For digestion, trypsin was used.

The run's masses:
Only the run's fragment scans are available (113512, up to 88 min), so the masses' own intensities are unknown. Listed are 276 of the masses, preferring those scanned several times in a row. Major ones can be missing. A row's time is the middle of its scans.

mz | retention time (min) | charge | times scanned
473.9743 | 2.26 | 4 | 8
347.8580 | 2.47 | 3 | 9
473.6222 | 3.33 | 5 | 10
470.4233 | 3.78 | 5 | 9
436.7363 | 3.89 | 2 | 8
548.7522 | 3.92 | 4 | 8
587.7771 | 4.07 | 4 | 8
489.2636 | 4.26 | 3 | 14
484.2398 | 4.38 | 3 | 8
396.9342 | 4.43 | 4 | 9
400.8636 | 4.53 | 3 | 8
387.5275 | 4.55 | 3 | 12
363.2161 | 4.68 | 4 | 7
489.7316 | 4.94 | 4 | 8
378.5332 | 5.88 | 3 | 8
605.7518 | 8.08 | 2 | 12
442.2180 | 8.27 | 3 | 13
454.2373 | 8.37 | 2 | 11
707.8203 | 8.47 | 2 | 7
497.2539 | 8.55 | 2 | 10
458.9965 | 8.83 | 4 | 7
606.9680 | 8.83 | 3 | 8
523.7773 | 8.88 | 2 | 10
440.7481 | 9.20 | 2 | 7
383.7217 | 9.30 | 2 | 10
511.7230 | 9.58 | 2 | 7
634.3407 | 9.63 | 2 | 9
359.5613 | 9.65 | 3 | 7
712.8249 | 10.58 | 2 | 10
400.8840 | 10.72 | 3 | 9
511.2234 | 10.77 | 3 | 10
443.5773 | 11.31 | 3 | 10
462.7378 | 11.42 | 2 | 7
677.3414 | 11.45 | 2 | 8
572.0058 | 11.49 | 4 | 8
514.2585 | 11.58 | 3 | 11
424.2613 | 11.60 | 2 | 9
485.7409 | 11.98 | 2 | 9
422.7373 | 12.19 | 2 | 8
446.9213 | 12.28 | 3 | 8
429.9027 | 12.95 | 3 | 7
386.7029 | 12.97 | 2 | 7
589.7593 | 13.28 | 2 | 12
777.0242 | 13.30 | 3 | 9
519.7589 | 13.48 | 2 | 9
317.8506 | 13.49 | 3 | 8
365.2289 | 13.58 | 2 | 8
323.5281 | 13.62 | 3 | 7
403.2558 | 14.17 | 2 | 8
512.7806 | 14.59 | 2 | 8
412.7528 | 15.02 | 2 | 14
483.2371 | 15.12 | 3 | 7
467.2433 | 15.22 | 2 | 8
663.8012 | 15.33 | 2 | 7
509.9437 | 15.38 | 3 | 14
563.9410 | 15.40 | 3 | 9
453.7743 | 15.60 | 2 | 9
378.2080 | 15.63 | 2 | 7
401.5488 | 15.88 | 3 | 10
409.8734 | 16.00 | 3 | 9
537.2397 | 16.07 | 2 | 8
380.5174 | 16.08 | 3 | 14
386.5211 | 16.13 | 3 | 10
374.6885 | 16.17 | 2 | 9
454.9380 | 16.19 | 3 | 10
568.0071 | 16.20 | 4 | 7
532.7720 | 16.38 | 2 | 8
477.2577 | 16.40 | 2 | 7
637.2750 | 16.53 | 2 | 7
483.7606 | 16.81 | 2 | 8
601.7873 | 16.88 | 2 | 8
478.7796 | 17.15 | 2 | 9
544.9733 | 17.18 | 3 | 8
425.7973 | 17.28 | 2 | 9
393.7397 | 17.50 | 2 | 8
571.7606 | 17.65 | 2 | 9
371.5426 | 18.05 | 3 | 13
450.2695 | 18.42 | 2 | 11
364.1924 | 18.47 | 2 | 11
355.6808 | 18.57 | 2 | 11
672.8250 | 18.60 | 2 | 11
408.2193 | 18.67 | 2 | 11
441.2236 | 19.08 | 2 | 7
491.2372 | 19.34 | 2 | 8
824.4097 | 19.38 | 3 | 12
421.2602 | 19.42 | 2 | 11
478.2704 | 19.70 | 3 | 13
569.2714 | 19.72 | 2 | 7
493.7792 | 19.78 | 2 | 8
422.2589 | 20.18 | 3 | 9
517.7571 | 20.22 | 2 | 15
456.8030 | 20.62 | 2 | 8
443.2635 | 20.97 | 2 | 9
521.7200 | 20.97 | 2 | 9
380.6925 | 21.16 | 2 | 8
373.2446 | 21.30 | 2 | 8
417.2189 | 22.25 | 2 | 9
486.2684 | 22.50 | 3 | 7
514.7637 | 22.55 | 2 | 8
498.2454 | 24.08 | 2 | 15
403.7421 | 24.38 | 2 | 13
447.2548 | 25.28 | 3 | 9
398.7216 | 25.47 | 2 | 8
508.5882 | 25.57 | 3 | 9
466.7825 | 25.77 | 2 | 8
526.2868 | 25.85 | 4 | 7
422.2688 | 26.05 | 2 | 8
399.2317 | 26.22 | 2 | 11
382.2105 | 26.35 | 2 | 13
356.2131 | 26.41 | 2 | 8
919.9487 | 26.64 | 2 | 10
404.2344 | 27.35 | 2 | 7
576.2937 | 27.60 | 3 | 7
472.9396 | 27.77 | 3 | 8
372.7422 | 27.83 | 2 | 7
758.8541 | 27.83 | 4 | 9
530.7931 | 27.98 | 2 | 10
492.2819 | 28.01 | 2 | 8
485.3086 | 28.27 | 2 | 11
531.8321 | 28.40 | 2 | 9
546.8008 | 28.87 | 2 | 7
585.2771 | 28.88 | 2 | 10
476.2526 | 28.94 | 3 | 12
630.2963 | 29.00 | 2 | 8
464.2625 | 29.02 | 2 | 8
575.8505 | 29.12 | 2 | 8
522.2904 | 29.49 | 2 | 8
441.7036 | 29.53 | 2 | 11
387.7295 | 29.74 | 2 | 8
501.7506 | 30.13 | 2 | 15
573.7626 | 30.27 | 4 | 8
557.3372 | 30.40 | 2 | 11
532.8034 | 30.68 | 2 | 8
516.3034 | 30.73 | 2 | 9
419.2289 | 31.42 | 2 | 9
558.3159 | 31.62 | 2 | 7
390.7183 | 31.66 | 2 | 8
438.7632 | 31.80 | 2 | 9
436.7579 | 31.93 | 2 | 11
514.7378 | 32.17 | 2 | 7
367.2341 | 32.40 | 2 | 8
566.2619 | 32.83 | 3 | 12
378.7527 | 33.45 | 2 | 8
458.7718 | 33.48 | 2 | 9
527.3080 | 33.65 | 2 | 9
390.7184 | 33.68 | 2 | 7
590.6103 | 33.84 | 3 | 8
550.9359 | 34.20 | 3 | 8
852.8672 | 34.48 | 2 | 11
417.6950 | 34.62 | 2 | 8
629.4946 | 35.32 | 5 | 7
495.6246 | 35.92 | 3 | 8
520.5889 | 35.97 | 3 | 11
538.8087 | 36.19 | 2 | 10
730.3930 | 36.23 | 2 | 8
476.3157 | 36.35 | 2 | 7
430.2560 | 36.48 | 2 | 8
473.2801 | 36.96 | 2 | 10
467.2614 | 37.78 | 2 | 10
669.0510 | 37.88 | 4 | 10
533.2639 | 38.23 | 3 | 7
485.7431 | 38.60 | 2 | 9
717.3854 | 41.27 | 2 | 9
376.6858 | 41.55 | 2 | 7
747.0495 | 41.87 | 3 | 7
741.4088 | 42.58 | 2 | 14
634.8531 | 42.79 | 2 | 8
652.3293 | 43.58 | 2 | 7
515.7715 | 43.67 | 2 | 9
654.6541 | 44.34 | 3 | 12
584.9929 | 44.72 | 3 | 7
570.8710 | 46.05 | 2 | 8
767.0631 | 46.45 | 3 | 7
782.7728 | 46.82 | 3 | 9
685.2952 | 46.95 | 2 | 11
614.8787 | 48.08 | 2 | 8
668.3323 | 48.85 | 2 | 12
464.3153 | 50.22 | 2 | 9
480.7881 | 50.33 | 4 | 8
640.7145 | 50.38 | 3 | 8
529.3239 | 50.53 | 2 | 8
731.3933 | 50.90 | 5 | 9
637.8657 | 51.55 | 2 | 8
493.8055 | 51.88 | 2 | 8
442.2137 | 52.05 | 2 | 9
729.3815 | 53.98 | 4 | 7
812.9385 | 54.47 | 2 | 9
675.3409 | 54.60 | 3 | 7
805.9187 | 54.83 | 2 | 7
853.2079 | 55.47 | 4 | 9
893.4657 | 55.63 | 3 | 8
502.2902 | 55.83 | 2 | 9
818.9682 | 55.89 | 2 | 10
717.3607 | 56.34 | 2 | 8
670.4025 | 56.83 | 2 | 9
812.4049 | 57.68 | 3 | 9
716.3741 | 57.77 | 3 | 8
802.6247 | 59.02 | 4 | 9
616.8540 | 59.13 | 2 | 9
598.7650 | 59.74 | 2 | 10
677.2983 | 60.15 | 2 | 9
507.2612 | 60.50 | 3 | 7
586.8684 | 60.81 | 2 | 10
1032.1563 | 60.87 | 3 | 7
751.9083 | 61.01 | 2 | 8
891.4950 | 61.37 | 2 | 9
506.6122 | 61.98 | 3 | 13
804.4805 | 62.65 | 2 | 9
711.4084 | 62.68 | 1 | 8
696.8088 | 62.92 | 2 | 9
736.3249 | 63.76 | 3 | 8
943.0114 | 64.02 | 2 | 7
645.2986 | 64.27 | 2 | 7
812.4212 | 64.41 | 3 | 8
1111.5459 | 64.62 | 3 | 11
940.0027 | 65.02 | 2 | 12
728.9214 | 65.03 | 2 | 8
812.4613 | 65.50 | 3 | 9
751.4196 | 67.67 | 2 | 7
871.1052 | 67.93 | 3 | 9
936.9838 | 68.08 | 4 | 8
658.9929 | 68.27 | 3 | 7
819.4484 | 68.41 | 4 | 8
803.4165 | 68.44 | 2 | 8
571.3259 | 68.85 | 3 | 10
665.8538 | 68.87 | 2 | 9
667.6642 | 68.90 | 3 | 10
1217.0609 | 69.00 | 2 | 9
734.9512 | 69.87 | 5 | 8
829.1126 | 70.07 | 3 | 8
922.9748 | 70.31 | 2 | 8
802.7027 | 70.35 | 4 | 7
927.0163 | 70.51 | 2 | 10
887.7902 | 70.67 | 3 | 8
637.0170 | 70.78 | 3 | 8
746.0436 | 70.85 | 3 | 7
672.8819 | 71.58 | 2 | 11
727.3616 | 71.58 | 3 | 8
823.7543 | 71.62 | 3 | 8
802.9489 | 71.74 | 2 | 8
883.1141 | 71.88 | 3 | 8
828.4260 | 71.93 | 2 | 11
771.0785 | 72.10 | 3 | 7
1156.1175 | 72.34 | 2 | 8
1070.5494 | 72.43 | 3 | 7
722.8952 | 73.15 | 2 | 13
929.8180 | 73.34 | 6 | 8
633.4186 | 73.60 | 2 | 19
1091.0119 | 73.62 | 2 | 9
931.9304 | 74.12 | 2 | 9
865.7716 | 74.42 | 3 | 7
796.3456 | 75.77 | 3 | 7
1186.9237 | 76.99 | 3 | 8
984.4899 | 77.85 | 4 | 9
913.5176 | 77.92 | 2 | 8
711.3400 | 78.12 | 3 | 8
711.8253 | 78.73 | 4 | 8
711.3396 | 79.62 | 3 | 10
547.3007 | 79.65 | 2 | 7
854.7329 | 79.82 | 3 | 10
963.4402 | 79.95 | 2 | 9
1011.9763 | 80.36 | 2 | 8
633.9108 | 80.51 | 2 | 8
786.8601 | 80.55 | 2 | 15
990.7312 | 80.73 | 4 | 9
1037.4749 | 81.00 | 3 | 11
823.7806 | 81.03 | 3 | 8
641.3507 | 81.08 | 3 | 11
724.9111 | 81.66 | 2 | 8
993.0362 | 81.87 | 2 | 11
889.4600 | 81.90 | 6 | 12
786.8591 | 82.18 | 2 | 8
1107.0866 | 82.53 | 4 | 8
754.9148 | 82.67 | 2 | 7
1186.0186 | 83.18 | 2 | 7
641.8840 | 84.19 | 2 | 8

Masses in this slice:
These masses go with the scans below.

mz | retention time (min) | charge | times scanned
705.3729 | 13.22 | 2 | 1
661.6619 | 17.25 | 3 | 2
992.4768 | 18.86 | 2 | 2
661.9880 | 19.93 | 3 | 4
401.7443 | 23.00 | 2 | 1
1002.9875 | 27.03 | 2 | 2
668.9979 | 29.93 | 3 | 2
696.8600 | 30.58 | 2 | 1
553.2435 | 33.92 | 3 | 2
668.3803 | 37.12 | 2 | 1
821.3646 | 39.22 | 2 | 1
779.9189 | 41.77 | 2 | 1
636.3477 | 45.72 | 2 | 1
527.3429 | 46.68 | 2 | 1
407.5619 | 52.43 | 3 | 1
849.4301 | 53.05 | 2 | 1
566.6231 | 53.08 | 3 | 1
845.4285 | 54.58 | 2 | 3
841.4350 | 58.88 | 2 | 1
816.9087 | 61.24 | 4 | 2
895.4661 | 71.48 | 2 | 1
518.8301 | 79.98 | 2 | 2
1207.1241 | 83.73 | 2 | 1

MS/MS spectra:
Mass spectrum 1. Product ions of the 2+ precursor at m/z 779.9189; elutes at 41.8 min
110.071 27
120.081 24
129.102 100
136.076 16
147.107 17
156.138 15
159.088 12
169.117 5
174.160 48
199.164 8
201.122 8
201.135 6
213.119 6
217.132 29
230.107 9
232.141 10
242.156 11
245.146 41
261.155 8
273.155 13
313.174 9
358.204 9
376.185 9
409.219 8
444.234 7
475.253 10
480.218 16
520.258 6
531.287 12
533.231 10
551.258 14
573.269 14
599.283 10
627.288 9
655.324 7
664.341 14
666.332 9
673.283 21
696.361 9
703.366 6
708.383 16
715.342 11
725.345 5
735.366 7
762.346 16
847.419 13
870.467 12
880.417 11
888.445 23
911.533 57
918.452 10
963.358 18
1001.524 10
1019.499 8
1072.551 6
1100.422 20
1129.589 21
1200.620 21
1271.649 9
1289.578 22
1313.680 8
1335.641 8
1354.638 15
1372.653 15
Explained peaks: 261.155 y2 +NK, 376.185 y3 +D, 475.253 y4 +V, 703.366 y6 +EV, 888.445 y8 +GQ, 1001.524 y9 +I, 1072.551 y10 +A, 1129.589 y11 +G, 1200.620 y12 +A, 1313.680 y13 +I, 129.102 y1-18
Call: MIIAGAIGQEVVDNK picked at isotope +1 (prob. 90%)

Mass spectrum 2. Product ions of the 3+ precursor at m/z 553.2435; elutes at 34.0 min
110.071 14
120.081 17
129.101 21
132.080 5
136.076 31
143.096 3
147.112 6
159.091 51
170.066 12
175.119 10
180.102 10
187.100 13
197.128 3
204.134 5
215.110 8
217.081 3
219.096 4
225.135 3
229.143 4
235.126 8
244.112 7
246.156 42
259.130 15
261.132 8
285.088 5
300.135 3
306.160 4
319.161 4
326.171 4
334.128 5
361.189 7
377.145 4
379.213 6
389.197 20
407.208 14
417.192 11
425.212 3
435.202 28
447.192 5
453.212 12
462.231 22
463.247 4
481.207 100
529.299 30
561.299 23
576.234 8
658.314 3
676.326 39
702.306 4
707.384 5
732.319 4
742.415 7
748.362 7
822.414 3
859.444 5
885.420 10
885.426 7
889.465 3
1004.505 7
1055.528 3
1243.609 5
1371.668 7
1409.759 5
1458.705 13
Explained peaks: 175.119 y1 +R, 246.156 y2 +A, 462.231 y4 +TD, 561.299 y5 +V, 676.326 y6 +D, 447.192 b4, 576.234 b5 +E, 658.314 y6-18, 197.128 b2-64, 732.319 b7-64, 136.076 immonium Y, 159.091 immonium W
Call: IM[Oxidation]ADEYGWDVTDAR (prob. 99%)

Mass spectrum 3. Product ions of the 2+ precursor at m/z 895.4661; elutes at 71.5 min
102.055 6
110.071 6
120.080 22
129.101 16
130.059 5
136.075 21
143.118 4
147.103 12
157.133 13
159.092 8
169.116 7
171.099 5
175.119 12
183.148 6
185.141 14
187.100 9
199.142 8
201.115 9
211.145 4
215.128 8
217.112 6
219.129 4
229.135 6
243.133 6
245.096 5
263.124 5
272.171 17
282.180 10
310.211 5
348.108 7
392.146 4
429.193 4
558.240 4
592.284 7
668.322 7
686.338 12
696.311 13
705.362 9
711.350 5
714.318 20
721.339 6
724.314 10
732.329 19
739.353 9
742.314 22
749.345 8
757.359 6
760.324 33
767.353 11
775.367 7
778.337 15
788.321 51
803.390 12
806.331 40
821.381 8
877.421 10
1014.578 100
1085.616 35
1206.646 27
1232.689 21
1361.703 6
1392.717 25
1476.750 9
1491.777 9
Explained peaks: 175.119 y1 +R, 592.284 y5, 705.362 y6 +I, 1014.578 y9 +PIV, 1085.616 y10 +A, 1232.689 y11 +F, 1361.703 y12 +E, 1476.750 y13 +D, 803.390 y14^2 +E, 429.193 b4, 558.240 b5 +E, 157.133 a2, 282.180 internal API, 310.211 internal PIV, 392.146 internal DEF, 102.055 immonium E, 120.080 immonium F
Call: ALEDEFAPIVIMATNR (prob. 90%)

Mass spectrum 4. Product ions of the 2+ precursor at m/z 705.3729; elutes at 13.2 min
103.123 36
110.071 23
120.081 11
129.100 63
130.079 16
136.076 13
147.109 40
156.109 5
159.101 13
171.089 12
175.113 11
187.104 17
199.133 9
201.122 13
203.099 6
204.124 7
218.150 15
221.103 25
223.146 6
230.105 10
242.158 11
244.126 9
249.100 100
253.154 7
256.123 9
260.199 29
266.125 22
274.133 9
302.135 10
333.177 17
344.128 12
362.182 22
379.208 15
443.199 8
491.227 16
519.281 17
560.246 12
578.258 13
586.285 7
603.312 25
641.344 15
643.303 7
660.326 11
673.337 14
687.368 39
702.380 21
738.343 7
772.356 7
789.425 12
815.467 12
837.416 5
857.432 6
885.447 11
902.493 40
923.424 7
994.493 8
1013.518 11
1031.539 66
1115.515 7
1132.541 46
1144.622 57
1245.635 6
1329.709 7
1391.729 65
Explained peaks: 260.199 y2 +IK, 603.312 y5 +NND, 702.380 y6 +V, 815.467 y7 +L, 902.493 y8 +S, 1031.539 y9 +E, 1144.622 y10 +I, 641.344 y11^2 +H, 266.125 b2 +QH, 379.208 b3 +I, 586.285 y5-17, 249.100 b2-17, 362.182 b3-17, 491.227 b4-17, 578.258 b5-17, 789.425 b7-18, 1132.541 b10-18, 1245.635 b11-18, 201.122 internal SL, 110.071 immonium H
Call: QHIESLVNNDIK (prob. 99%)

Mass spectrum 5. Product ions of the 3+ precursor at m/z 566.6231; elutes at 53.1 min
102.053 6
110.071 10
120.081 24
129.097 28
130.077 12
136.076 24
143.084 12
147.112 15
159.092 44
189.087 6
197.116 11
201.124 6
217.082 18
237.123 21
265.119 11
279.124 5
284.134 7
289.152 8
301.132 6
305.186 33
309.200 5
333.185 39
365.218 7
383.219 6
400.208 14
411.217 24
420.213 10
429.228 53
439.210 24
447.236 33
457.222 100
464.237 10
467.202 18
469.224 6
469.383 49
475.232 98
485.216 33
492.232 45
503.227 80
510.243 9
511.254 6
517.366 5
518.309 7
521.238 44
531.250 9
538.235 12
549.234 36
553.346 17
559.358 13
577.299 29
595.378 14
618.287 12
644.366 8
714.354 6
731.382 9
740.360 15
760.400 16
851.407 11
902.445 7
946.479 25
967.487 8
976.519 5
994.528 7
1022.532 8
Explained peaks: 147.112 y1 +K, 365.218 y3 +FA, 577.299 y5 +PD, 289.152 y5^2, 740.360 y6 +Y, 967.487 y8 +VQ, 618.287 b6, 731.382 b7 +L, 201.124 y2-17, 714.354 b7-17, 120.081 immonium F, 136.076 immonium Y
Call: TNLAM[Oxidation]ALVQYPDFAK (prob. 60%) or something else (prob. 40%)

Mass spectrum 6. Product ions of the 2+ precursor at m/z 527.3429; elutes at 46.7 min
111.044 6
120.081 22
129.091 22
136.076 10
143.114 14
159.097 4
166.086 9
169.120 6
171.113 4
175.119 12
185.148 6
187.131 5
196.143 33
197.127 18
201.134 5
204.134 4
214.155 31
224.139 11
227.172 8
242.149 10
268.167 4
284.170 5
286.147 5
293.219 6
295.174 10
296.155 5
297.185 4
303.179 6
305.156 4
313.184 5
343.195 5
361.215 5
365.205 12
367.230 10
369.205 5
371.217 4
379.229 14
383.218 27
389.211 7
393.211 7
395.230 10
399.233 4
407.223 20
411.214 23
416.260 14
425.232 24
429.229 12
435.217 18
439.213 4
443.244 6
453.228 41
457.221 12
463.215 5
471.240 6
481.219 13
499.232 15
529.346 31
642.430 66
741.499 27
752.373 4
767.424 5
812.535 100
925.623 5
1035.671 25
Explained peaks: 175.119 y1 +R, 303.179 y2 +Q, 416.260 y3 +L, 529.346 y4 +L, 642.430 y5 +L, 741.499 y6 +V, 812.535 y7 +A, 925.623 y8 +I, 242.149 b2 +QI, 313.184 b3 +A, 286.147 y2-17, 399.233 y3-17, 224.139 b2-18, 295.174 b3-18, 395.230 b4-17, 214.155 a2
Call: QIAVLLLQR (prob. 99%)

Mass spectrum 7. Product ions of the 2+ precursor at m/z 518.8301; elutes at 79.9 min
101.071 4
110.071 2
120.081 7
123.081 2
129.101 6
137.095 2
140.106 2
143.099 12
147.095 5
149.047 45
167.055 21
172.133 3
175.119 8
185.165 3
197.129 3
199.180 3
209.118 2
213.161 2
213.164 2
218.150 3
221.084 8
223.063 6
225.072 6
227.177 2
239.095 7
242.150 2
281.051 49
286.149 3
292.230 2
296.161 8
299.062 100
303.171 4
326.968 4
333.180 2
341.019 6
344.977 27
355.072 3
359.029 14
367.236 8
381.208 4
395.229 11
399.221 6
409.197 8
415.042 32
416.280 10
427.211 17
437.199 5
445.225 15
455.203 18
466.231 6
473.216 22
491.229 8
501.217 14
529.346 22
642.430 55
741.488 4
Relative to scan 6, this peptide measures about 17.03 Da lighter. The peaks in common include scan 6's y1, y4 and y5. Moved by the same mass: scan 6's b3 to 296.161.
Explained peaks: 175.119 y1 +R, 529.346 y4 +LLQ, 642.430 y5 +L, 296.161 b3 +[Gln->pyro-Glu]-QIA, 395.229 b4 +V, 286.149 y2-17, 197.129 a2, 367.236 a4, 101.071 immonium Q
Call: [Gln->pyro-Glu]-QIAVLLLQR (prob. 98%)

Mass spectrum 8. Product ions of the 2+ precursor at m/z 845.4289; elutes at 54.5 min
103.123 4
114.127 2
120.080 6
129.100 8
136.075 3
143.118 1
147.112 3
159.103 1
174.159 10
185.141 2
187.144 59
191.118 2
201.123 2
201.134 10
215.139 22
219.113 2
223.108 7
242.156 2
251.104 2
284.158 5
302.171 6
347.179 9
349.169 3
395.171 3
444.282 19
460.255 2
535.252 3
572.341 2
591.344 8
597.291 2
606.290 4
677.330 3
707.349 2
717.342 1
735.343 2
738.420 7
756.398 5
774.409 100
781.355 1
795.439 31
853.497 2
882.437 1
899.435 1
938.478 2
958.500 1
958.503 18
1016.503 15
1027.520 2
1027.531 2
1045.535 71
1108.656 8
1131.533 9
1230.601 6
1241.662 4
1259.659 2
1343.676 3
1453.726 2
Explained peaks: 147.112 y1 +K, 349.169 y3 +SD, 535.252 y4 +W, 606.290 y5 +A, 677.330 y6 +A, 1016.503 y9 +PEL, 1131.533 y10 +D, 1230.601 y11 +V, 1343.676 y12 +L, 219.113 b2 +FA, 460.255 b4 +QL, 1453.726 y13-18, 882.437 b8-18, 191.118 a2, 120.080 immonium F
Call: FAQLVDPELAAWSDK (prob. 90%)

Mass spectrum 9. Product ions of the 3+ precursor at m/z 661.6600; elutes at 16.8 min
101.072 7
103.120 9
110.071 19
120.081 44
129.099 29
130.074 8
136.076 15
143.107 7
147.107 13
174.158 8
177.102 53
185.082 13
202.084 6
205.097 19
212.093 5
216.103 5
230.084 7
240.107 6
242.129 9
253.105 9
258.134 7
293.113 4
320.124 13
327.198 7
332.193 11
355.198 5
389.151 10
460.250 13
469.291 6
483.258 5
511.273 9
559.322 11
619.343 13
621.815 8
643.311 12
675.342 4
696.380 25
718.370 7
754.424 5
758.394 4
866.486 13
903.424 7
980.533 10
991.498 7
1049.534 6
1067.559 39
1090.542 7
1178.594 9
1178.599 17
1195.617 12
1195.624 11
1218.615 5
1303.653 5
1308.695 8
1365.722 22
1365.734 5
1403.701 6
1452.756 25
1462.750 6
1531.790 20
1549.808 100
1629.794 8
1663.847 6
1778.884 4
Explained peaks: 332.193 y3 +GQK, 460.250 y4 +Q, 559.322 y5 +V, 696.380 y6 +H, 866.486 y8 +GL, 980.533 y9 +N, 1067.559 y10 +S, 1195.617 y11 +Q, 1308.695 y12 +L, 1365.722 y13 +G, 1452.756 y14 +S, 1549.808 y15 +P, 1663.847 y16 +N, 1778.884 y17 +D, 205.097 b2 +GF, 320.124 b3 +D, 1178.594 y11-17, 718.370 y14-17^2, 1531.790 y15-18, 177.102 a2, 202.084 internal SN, 355.198 internal PSGL, 483.258 internal PSGLQ, 101.072 immonium Q, 110.071 immonium H, 120.081 immonium F
Call: GFDNPSGLQSNGLHVQGQK (prob. 99%)

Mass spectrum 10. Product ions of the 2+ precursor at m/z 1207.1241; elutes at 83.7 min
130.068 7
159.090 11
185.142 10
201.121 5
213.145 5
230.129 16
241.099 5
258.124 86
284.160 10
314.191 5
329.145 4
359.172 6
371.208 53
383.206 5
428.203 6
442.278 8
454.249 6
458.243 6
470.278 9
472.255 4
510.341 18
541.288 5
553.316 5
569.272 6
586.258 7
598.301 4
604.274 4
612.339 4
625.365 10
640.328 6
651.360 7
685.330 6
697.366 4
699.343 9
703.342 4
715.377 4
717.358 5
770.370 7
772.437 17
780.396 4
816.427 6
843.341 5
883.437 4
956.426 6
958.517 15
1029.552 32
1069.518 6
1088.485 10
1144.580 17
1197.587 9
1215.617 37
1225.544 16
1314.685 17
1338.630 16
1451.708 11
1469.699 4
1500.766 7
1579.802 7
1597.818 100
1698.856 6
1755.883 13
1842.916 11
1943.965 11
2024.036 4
Explained peaks: 510.341 y4, 625.365 y5 +D, 772.437 y6 +F, 958.517 y7 +W, 1029.552 y8 +A, 1144.580 y9 +D, 1215.617 y10 +A, 1314.685 y11 +V, 1500.766 y12 +W, 1597.818 y13 +P, 1698.856 y14 +T, 1755.883 y15 +G, 1842.916 y16 +S, 1943.965 y17 +T, 258.124 b2 +WA, 371.208 b3 +I, 470.278 b4 +V, 715.377 b7 +TSG, 816.427 b8 +T, 1579.802 y13-18, 553.316 b5-18, 697.366 b7-18, 230.129 a2, 442.278 a4, 383.206 internal PWV, 454.249 internal PWVA, 569.272 internal PWVAD, 159.090 immonium W
Call: WAIVTSGTPWVADAWFDHILK (prob. 99%)

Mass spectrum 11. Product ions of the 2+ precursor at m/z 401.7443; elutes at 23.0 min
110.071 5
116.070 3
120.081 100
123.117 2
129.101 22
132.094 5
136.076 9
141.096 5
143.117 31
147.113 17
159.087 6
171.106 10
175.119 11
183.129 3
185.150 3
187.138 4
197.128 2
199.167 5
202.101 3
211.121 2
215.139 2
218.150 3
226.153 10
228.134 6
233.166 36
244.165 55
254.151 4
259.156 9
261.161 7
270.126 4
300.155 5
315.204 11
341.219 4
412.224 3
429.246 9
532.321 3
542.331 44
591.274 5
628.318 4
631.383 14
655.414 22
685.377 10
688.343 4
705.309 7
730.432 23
Explained peaks: 147.113 y1 +K, 244.165 y2 +P, 315.204 y3 +A, 429.246 y4 +N, 542.331 y5 +L, 655.414 y6 +L, 261.161 b2 +FL, 129.101 y1-18, 412.224 y4-17, 233.166 a2, 228.134 internal LN, 341.219 internal LLN, 120.081 immonium F
Call: FLLNAPK (prob. 99%)

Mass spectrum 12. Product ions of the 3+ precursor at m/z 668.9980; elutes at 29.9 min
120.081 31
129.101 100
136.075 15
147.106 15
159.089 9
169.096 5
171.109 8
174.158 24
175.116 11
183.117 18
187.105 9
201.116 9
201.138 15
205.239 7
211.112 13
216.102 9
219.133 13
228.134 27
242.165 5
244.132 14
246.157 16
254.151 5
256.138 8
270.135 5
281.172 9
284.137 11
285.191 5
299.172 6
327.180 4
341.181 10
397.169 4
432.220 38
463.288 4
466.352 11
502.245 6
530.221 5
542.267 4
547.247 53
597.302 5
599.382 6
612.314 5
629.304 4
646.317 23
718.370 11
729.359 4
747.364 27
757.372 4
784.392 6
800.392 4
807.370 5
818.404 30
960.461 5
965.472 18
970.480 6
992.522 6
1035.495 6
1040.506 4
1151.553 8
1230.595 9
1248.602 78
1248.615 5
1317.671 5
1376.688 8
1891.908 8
Explained peaks: 175.116 y1 +R, 246.157 y2 +A, 432.220 y4 +GE, 547.247 y5 +N[Deamidated], 646.317 y6 +V, 747.364 y7 +T, 818.404 y8 +A, 965.472 y9 +F, 1151.553 y10 +W, 1248.602 y11 +P, 1376.688 y12 +K, 1891.908 y17, 228.134 b2 +LN, 299.172 b3 +A, 1040.506 b9, 530.221 y5-17, 729.359 y7-18, 800.392 y8-18, 1230.595 y11-18, 397.169 b4-17, 502.245 internal PWFA, 120.081 immonium F, 159.089 immonium W
Call: LNADSQKPWFATVN[Deamidated]GEAR (prob. 99%)

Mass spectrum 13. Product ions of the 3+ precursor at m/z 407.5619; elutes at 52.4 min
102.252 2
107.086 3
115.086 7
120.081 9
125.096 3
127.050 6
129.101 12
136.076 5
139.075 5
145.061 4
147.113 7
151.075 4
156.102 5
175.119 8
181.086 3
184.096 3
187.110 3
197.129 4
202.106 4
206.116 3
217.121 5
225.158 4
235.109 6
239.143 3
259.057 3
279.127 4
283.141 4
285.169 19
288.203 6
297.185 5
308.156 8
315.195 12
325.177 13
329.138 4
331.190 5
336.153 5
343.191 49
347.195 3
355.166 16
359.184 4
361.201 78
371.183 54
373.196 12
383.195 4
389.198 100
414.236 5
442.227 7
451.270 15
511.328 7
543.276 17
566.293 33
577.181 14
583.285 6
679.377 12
Explained peaks: 175.119 y1 +R, 288.203 y2 +I, 451.270 y3 +Y, 566.293 y4 +D, 679.377 y5 +I, 442.227 b5, 331.190 y5-18^2, 145.061 a2, 414.236 a5, 136.076 immonium Y
Call: GDVGLVIDYIR picked at isotope +1 (prob. 90%)

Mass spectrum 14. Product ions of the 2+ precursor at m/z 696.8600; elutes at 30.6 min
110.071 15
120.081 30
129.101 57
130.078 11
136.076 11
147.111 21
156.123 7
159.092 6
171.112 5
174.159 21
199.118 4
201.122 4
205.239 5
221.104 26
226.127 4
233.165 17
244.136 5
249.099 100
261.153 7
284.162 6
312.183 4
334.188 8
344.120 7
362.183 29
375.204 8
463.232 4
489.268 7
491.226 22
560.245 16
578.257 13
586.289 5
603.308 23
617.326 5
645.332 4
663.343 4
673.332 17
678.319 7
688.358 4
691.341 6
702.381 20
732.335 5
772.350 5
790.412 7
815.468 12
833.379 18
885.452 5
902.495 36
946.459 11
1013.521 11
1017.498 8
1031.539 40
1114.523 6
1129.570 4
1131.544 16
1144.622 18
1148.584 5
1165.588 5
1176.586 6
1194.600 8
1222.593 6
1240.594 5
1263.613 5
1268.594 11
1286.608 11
Against scan 4, the neutral mass is about 17.03 Da lighter. The peaks in common include that scan's y5, y6, y7, y8, y9 and y10. Moved by the same mass: scan 4's b2 to 249.099, b3 to 362.183.
Explained peaks: 147.111 y1 +K, 489.268 y4 +NDI, 603.308 y5 +N, 702.381 y6 +V, 815.468 y7 +L, 902.495 y8 +S, 1031.539 y9 +E, 1144.622 y10 +I, 249.099 b2 +[Gln->pyro-Glu]-QH, 362.183 b3 +I, 491.226 b4 +E, 578.257 b5 +S, 691.341 b6 +L, 790.412 b7 +V, 129.101 y1-18, 586.289 y5-17, 1013.521 y9-18, 560.245 b5-18, 673.332 b6-18, 221.104 a2, 334.188 a3, 463.232 a4, 663.343 a6, 201.122 internal SL, 344.120 internal NND, 110.071 immonium H
Call: [Gln->pyro-Glu]-QHIESLVNNDIK (prob. 99%)

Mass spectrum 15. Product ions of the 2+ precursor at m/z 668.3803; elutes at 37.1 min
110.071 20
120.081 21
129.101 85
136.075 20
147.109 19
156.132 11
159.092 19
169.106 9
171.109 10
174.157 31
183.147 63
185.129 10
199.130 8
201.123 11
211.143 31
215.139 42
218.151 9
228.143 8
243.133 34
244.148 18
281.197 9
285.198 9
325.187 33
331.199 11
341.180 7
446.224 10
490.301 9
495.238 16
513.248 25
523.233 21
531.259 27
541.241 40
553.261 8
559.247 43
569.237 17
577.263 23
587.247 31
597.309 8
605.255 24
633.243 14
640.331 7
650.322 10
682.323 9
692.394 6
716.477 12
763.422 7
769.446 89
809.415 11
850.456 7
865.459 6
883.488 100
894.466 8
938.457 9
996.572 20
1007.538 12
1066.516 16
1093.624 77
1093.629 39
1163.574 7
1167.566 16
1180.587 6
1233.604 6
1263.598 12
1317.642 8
Explained peaks: 331.199 y3 +SPK, 446.224 y4 +D, 769.446 y7 +PII, 883.488 y8 +N, 996.572 y9 +I, 1093.624 y10 +P, 243.133 b2 +IE, 129.101 y1-18, 215.139 a2, 325.187 internal PIN
Call: IEPINPIIDSPK (prob. 95%)

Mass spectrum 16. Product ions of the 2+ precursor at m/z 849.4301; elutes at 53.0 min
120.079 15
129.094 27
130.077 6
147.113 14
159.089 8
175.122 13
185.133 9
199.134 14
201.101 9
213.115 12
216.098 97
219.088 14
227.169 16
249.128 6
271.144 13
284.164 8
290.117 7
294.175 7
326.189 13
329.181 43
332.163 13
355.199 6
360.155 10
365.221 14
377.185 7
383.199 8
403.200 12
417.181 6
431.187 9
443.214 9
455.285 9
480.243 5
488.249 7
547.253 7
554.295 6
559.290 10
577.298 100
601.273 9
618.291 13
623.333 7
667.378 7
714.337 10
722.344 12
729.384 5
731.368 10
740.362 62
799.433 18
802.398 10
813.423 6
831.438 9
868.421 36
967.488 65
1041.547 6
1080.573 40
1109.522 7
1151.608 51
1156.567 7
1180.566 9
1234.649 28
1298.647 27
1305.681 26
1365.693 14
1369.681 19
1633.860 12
Explained peaks: 147.113 y1 +K, 365.221 y3 +FA, 480.243 y4 +D, 577.298 y5 +P, 740.362 y6 +Y, 868.421 y7 +Q, 967.488 y8 +V, 1080.573 y9 +L, 1151.608 y10 +A, 1298.647 y11 +M[Oxidation], 1369.681 y12 +A, 216.098 b2 +TN, 329.181 b3 +L, 547.253 b5 +AM[Oxidation], 618.291 b6 +A, 731.368 b7 +L, 559.290 y5-18, 722.344 y6-18, 1234.649 y11-64, 1305.681 y12-64, 554.295 b6-64, 667.378 b7-64, 813.423 b8-17, 290.117 internal AM[Oxidation]A, 332.163 internal LAM[Oxidation], 360.155 internal PDF, 403.200 internal LAM[Oxidation]A, 488.249 internal VQYP, 120.079 immonium F
Call: TNLAM[Oxidation]ALVQYPDFAK (prob. 99%)

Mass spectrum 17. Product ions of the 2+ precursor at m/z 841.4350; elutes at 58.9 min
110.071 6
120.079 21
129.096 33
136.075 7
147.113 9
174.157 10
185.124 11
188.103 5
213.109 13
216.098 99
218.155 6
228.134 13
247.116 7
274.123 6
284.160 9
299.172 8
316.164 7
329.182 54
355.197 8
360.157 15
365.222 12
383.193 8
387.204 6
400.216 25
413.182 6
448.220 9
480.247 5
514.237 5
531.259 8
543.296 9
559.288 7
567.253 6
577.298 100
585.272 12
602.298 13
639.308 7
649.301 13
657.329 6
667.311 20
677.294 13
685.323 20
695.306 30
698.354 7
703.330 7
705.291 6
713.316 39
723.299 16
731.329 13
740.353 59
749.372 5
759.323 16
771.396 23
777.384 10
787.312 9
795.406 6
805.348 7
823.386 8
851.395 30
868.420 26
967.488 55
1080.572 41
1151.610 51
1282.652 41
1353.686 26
Against scan 16, this peptide measures about 15.99 Da lighter. Recurring here: that scan's y1, y3, y4, y5, y7, y8, y9 and y10. Moved by the same mass: that scan's b5 to 531.259, b6 to 602.298, y11 to 1282.652, y12 to 1353.686.
Explained peaks: 147.113 y1 +K, 365.222 y3 +FA, 480.247 y4 +D, 577.298 y5 +P, 868.420 y7 +QY, 967.488 y8 +V, 1080.572 y9 +L, 1151.610 y10 +A, 1282.652 y11 +M, 1353.686 y12 +A, 216.098 b2 +TN, 329.182 b3 +L, 400.216 b4 +A, 531.259 b5 +M, 602.298 b6 +A, 559.288 y5-18, 851.395 y7-17, 383.193 b4-17, 514.237 b5-17, 585.272 b6-17, 698.354 b7-17, 188.103 a2, 228.134 internal NL, 274.123 internal AMA, 299.172 internal NLA, 360.157 internal PDF, 387.204 internal LAMA, 120.079 immonium F, 136.075 immonium Y
Call: TNLAMALVQYPDFAK (prob. 99%)

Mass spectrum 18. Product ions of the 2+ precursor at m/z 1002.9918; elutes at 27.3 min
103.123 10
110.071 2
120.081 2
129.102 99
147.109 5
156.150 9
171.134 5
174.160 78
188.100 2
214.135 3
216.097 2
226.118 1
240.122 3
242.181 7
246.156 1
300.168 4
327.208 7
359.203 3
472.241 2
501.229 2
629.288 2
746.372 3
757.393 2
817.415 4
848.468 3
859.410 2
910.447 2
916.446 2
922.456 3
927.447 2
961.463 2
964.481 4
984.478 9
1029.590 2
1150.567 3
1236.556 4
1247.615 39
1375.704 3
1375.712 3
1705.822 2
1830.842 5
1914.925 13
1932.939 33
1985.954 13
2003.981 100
Explained peaks: 246.156 y2 +AR, 746.372 y7, 817.415 y8 +A, 964.481 y9 +F, 1150.567 y10 +W, 1247.615 y11 +P, 1375.712 y12 +K, 1705.822 y15 +DSQ, 501.229 b5, 629.288 b6 +Q, 757.393 b7 +K, 2003.981 precursor, 120.081 immonium F
Call: LNADSQKPWFATVNGEAR picked at isotope +1 (prob. 90%)

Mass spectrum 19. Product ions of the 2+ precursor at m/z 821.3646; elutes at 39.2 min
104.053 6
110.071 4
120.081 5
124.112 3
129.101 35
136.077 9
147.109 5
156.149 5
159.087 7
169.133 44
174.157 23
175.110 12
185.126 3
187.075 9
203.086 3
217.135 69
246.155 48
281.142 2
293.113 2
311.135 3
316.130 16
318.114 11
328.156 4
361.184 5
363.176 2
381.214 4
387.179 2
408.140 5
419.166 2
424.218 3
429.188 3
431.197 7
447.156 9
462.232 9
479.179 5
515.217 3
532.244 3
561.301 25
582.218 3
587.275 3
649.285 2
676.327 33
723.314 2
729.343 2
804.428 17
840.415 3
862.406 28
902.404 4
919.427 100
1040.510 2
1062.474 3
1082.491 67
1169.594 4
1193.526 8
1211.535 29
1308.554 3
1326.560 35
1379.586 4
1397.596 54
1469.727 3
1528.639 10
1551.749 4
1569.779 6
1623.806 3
Relative to scan 2, this peptide measures about 15.99 Da lighter. The peaks in common include scan 2's y2, y4, y5 and y6. Shifted by that mass: scan 2's b4 to 431.197.
Explained peaks: 246.155 y2 +AR, 361.184 y3 +D, 462.232 y4 +T, 561.301 y5 +V, 676.327 y6 +D, 862.406 y7 +W, 919.427 y8 +G, 1082.491 y9 +Y, 1211.535 y10 +E, 1326.560 y11 +D, 1397.596 y12 +A, 1528.639 y13 +M, 431.197 b4, 902.404 y8-17, 1193.526 y10-18, 1308.554 y11-18, 1379.586 y12-18, 217.135 a2, 203.086 internal MA, 293.113 internal EY, 318.114 internal MAD, 408.140 internal DEY, 447.156 internal MADE, 479.179 internal ADEY, 104.053 immonium M, 136.077 immonium Y
Call: IMADEYGWDVTDAR (prob. 99%)

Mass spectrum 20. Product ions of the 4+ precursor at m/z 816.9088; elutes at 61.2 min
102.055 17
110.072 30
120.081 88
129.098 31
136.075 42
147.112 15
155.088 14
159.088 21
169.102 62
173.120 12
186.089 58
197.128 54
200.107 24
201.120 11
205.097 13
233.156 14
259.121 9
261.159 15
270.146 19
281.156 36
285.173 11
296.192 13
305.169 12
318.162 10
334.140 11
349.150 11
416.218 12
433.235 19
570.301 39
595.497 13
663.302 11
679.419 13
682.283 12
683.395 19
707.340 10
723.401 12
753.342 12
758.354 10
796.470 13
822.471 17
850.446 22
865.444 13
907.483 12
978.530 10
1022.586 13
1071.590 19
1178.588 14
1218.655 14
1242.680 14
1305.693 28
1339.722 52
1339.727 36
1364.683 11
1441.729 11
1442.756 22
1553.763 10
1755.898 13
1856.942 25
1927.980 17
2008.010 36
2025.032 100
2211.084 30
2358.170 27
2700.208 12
Explained peaks: 147.112 y1 +K, 433.235 y4 +QGT, 570.301 y5 +H, 683.395 y6 +I, 796.470 y7 +L, 1071.590 y9 +FQ, 1218.655 y10 +F, 1305.693 y11 +S, 1442.756 y12 +H, 1755.898 y15 +NAQ, 1856.942 y16 +T, 1927.980 y17 +A, 2025.032 y18 +P, 2211.084 y20 +GE, 2358.170 y21 +F, 1364.683 y25^2, 186.089 b2 +AN, 349.150 b3 +Y, 416.218 y4-17, 1553.763 y13-17, 2008.010 y18-17, 205.097 internal FG, 261.159 internal LF, 270.146 internal PAT, 334.140 internal FGE, 102.055 immonium E, 110.072 immonium H, 120.081 immonium F, 136.075 immonium Y
Call: ANYSTGSILFGEPATNAQHSFFQLIHQGTK (prob. 50%) or ANYSTGSILFGEPATNAQHSFFQLLHQGTK (prob. 50%)
The I/L forms fit the peaks equally well.

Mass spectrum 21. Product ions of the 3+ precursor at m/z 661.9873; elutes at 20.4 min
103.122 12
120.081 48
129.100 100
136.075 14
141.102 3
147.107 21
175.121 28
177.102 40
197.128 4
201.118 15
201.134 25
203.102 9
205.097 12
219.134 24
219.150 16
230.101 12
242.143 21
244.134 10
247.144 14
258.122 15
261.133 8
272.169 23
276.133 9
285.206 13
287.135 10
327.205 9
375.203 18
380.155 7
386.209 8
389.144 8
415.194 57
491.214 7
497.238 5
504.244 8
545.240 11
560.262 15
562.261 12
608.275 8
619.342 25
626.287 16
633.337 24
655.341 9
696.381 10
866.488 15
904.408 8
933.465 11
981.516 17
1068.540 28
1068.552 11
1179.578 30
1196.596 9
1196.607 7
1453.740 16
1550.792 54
Relative to scan 9, the neutral mass is about 0.98 Da heavier. The peaks in common include scan 9's b2, y6 and y8. Moved by the same mass: that scan's y9 to 981.516, y10 to 1068.540, y11 to 1196.607, y14 to 1453.740, y15 to 1550.792.
Explained peaks: 696.381 y6, 866.488 y8 +GL, 981.516 y9 +N[Deamidated], 1068.540 y10 +S, 1196.607 y11 +Q, 655.341 y12^2 +L, 1453.740 y14 +SG, 1550.792 y15 +P, 205.097 b2 +GF, 1179.578 y11-17, 177.102 a2, 120.081 immonium F
Call: GFDNPSGLQSN[Deamidated]GLHVQGQK (prob. 99%)

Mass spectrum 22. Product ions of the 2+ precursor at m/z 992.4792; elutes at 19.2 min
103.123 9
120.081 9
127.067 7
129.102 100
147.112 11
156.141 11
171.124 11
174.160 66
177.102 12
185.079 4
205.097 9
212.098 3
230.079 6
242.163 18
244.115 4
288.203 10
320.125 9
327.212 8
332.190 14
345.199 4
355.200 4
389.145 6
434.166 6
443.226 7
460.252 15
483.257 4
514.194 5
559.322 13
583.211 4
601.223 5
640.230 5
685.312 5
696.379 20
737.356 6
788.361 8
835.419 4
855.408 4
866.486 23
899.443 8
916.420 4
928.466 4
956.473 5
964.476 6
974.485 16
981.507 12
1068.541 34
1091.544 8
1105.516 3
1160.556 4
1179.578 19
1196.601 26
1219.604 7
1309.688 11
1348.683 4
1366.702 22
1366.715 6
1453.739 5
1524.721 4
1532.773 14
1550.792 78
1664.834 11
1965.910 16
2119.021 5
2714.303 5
The same neutral mass as scan 21, at another charge. Recurring here: that scan's b2, y6, y8, y9, y10, y11, y14 and y15.
Explained peaks: 147.112 y1 +K, 332.190 y3 +GQ, 460.252 y4 +Q, 559.322 y5 +V, 696.379 y6 +H, 866.486 y8 +GL, 981.507 y9 +N[Deamidated], 1068.541 y10 +S, 1196.601 y11 +Q, 1309.688 y12 +L, 1366.702 y13 +G, 1453.739 y14 +S, 1550.792 y15 +P, 1664.834 y16 +N, 205.097 b2 +GF, 320.125 b3 +D, 434.166 b4 +N, 788.361 b8, 916.420 b9 +Q, 1524.721 b15, 855.408 b17^2 +QG, 129.102 y1-18, 443.226 y4-17, 964.476 y9-17, 1179.578 y11-17, 1348.683 y13-18, 1532.773 y15-18, 514.194 b5-17, 601.223 b6-17, 177.102 a2, 230.079 internal DN, 355.200 internal PSGL, 483.257 internal PSGLQ, 120.081 immonium F
Call: GFDNPSGLQSN[Deamidated]GLHVQGQK (prob. 99%)

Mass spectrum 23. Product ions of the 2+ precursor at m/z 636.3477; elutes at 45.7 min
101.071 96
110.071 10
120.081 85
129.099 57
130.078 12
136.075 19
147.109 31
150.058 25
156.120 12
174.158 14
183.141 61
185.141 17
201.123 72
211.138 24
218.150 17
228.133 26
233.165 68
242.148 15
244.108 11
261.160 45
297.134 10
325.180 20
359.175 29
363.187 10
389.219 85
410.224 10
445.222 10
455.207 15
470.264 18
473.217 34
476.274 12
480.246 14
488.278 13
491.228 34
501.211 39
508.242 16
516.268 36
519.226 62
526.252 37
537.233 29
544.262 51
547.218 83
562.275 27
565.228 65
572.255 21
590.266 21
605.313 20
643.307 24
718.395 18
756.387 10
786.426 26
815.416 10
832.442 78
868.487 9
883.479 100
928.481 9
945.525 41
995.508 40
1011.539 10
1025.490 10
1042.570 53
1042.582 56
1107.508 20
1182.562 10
Explained peaks: 363.187 y3 +SEK, 476.274 y4 +L, 605.313 y5 +E, 718.395 y6 +I, 832.442 y7 +N, 945.525 y8 +L, 1042.582 y9 +P, 815.416 y7-17, 201.123 a2
Call: DIPLNIELSEK picked at isotope +1 (prob. 98%)

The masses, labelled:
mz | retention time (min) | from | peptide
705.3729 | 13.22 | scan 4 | QHIESLVNNDIK
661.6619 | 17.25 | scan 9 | GFDNPSGLQSNGLHVQGQK
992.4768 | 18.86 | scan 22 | GFDNPSGLQSN[Deamidated]GLHVQGQK
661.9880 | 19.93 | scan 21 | GFDNPSGLQSN[Deamidated]GLHVQGQK
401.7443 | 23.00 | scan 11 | FLLNAPK
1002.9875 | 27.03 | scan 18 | LNADSQKPWFATVNGEAR picked at isotope +1
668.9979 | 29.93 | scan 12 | LNADSQKPWFATVN[Deamidated]GEAR
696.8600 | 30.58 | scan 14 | [Gln->pyro-Glu]-QHIESLVNNDIK
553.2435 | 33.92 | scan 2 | IM[Oxidation]ADEYGWDVTDAR
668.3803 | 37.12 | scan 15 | IEPINPIIDSPK
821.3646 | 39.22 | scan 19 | IMADEYGWDVTDAR
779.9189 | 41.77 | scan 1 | MIIAGAIGQEVVDNK picked at isotope +1
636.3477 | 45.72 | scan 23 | DIPLNIELSEK picked at isotope +1
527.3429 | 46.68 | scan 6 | QIAVLLLQR
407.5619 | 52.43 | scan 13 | GDVGLVIDYIR picked at isotope +1
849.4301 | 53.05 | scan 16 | TNLAM[Oxidation]ALVQYPDFAK
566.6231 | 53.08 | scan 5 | TNLAM[Oxidation]ALVQYPDFAK (uncertain)
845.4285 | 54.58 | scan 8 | FAQLVDPELAAWSDK
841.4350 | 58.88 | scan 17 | TNLAMALVQYPDFAK
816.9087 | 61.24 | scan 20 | ANYSTGSILFGEPATNAQHSFFQLIHQGTK (I or L uncertain)
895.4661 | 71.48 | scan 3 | ALEDEFAPIVIMATNR
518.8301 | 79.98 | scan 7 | [Gln->pyro-Glu]-QIAVLLLQR
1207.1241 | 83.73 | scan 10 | WAIVTSGTPWVADAWFDHILK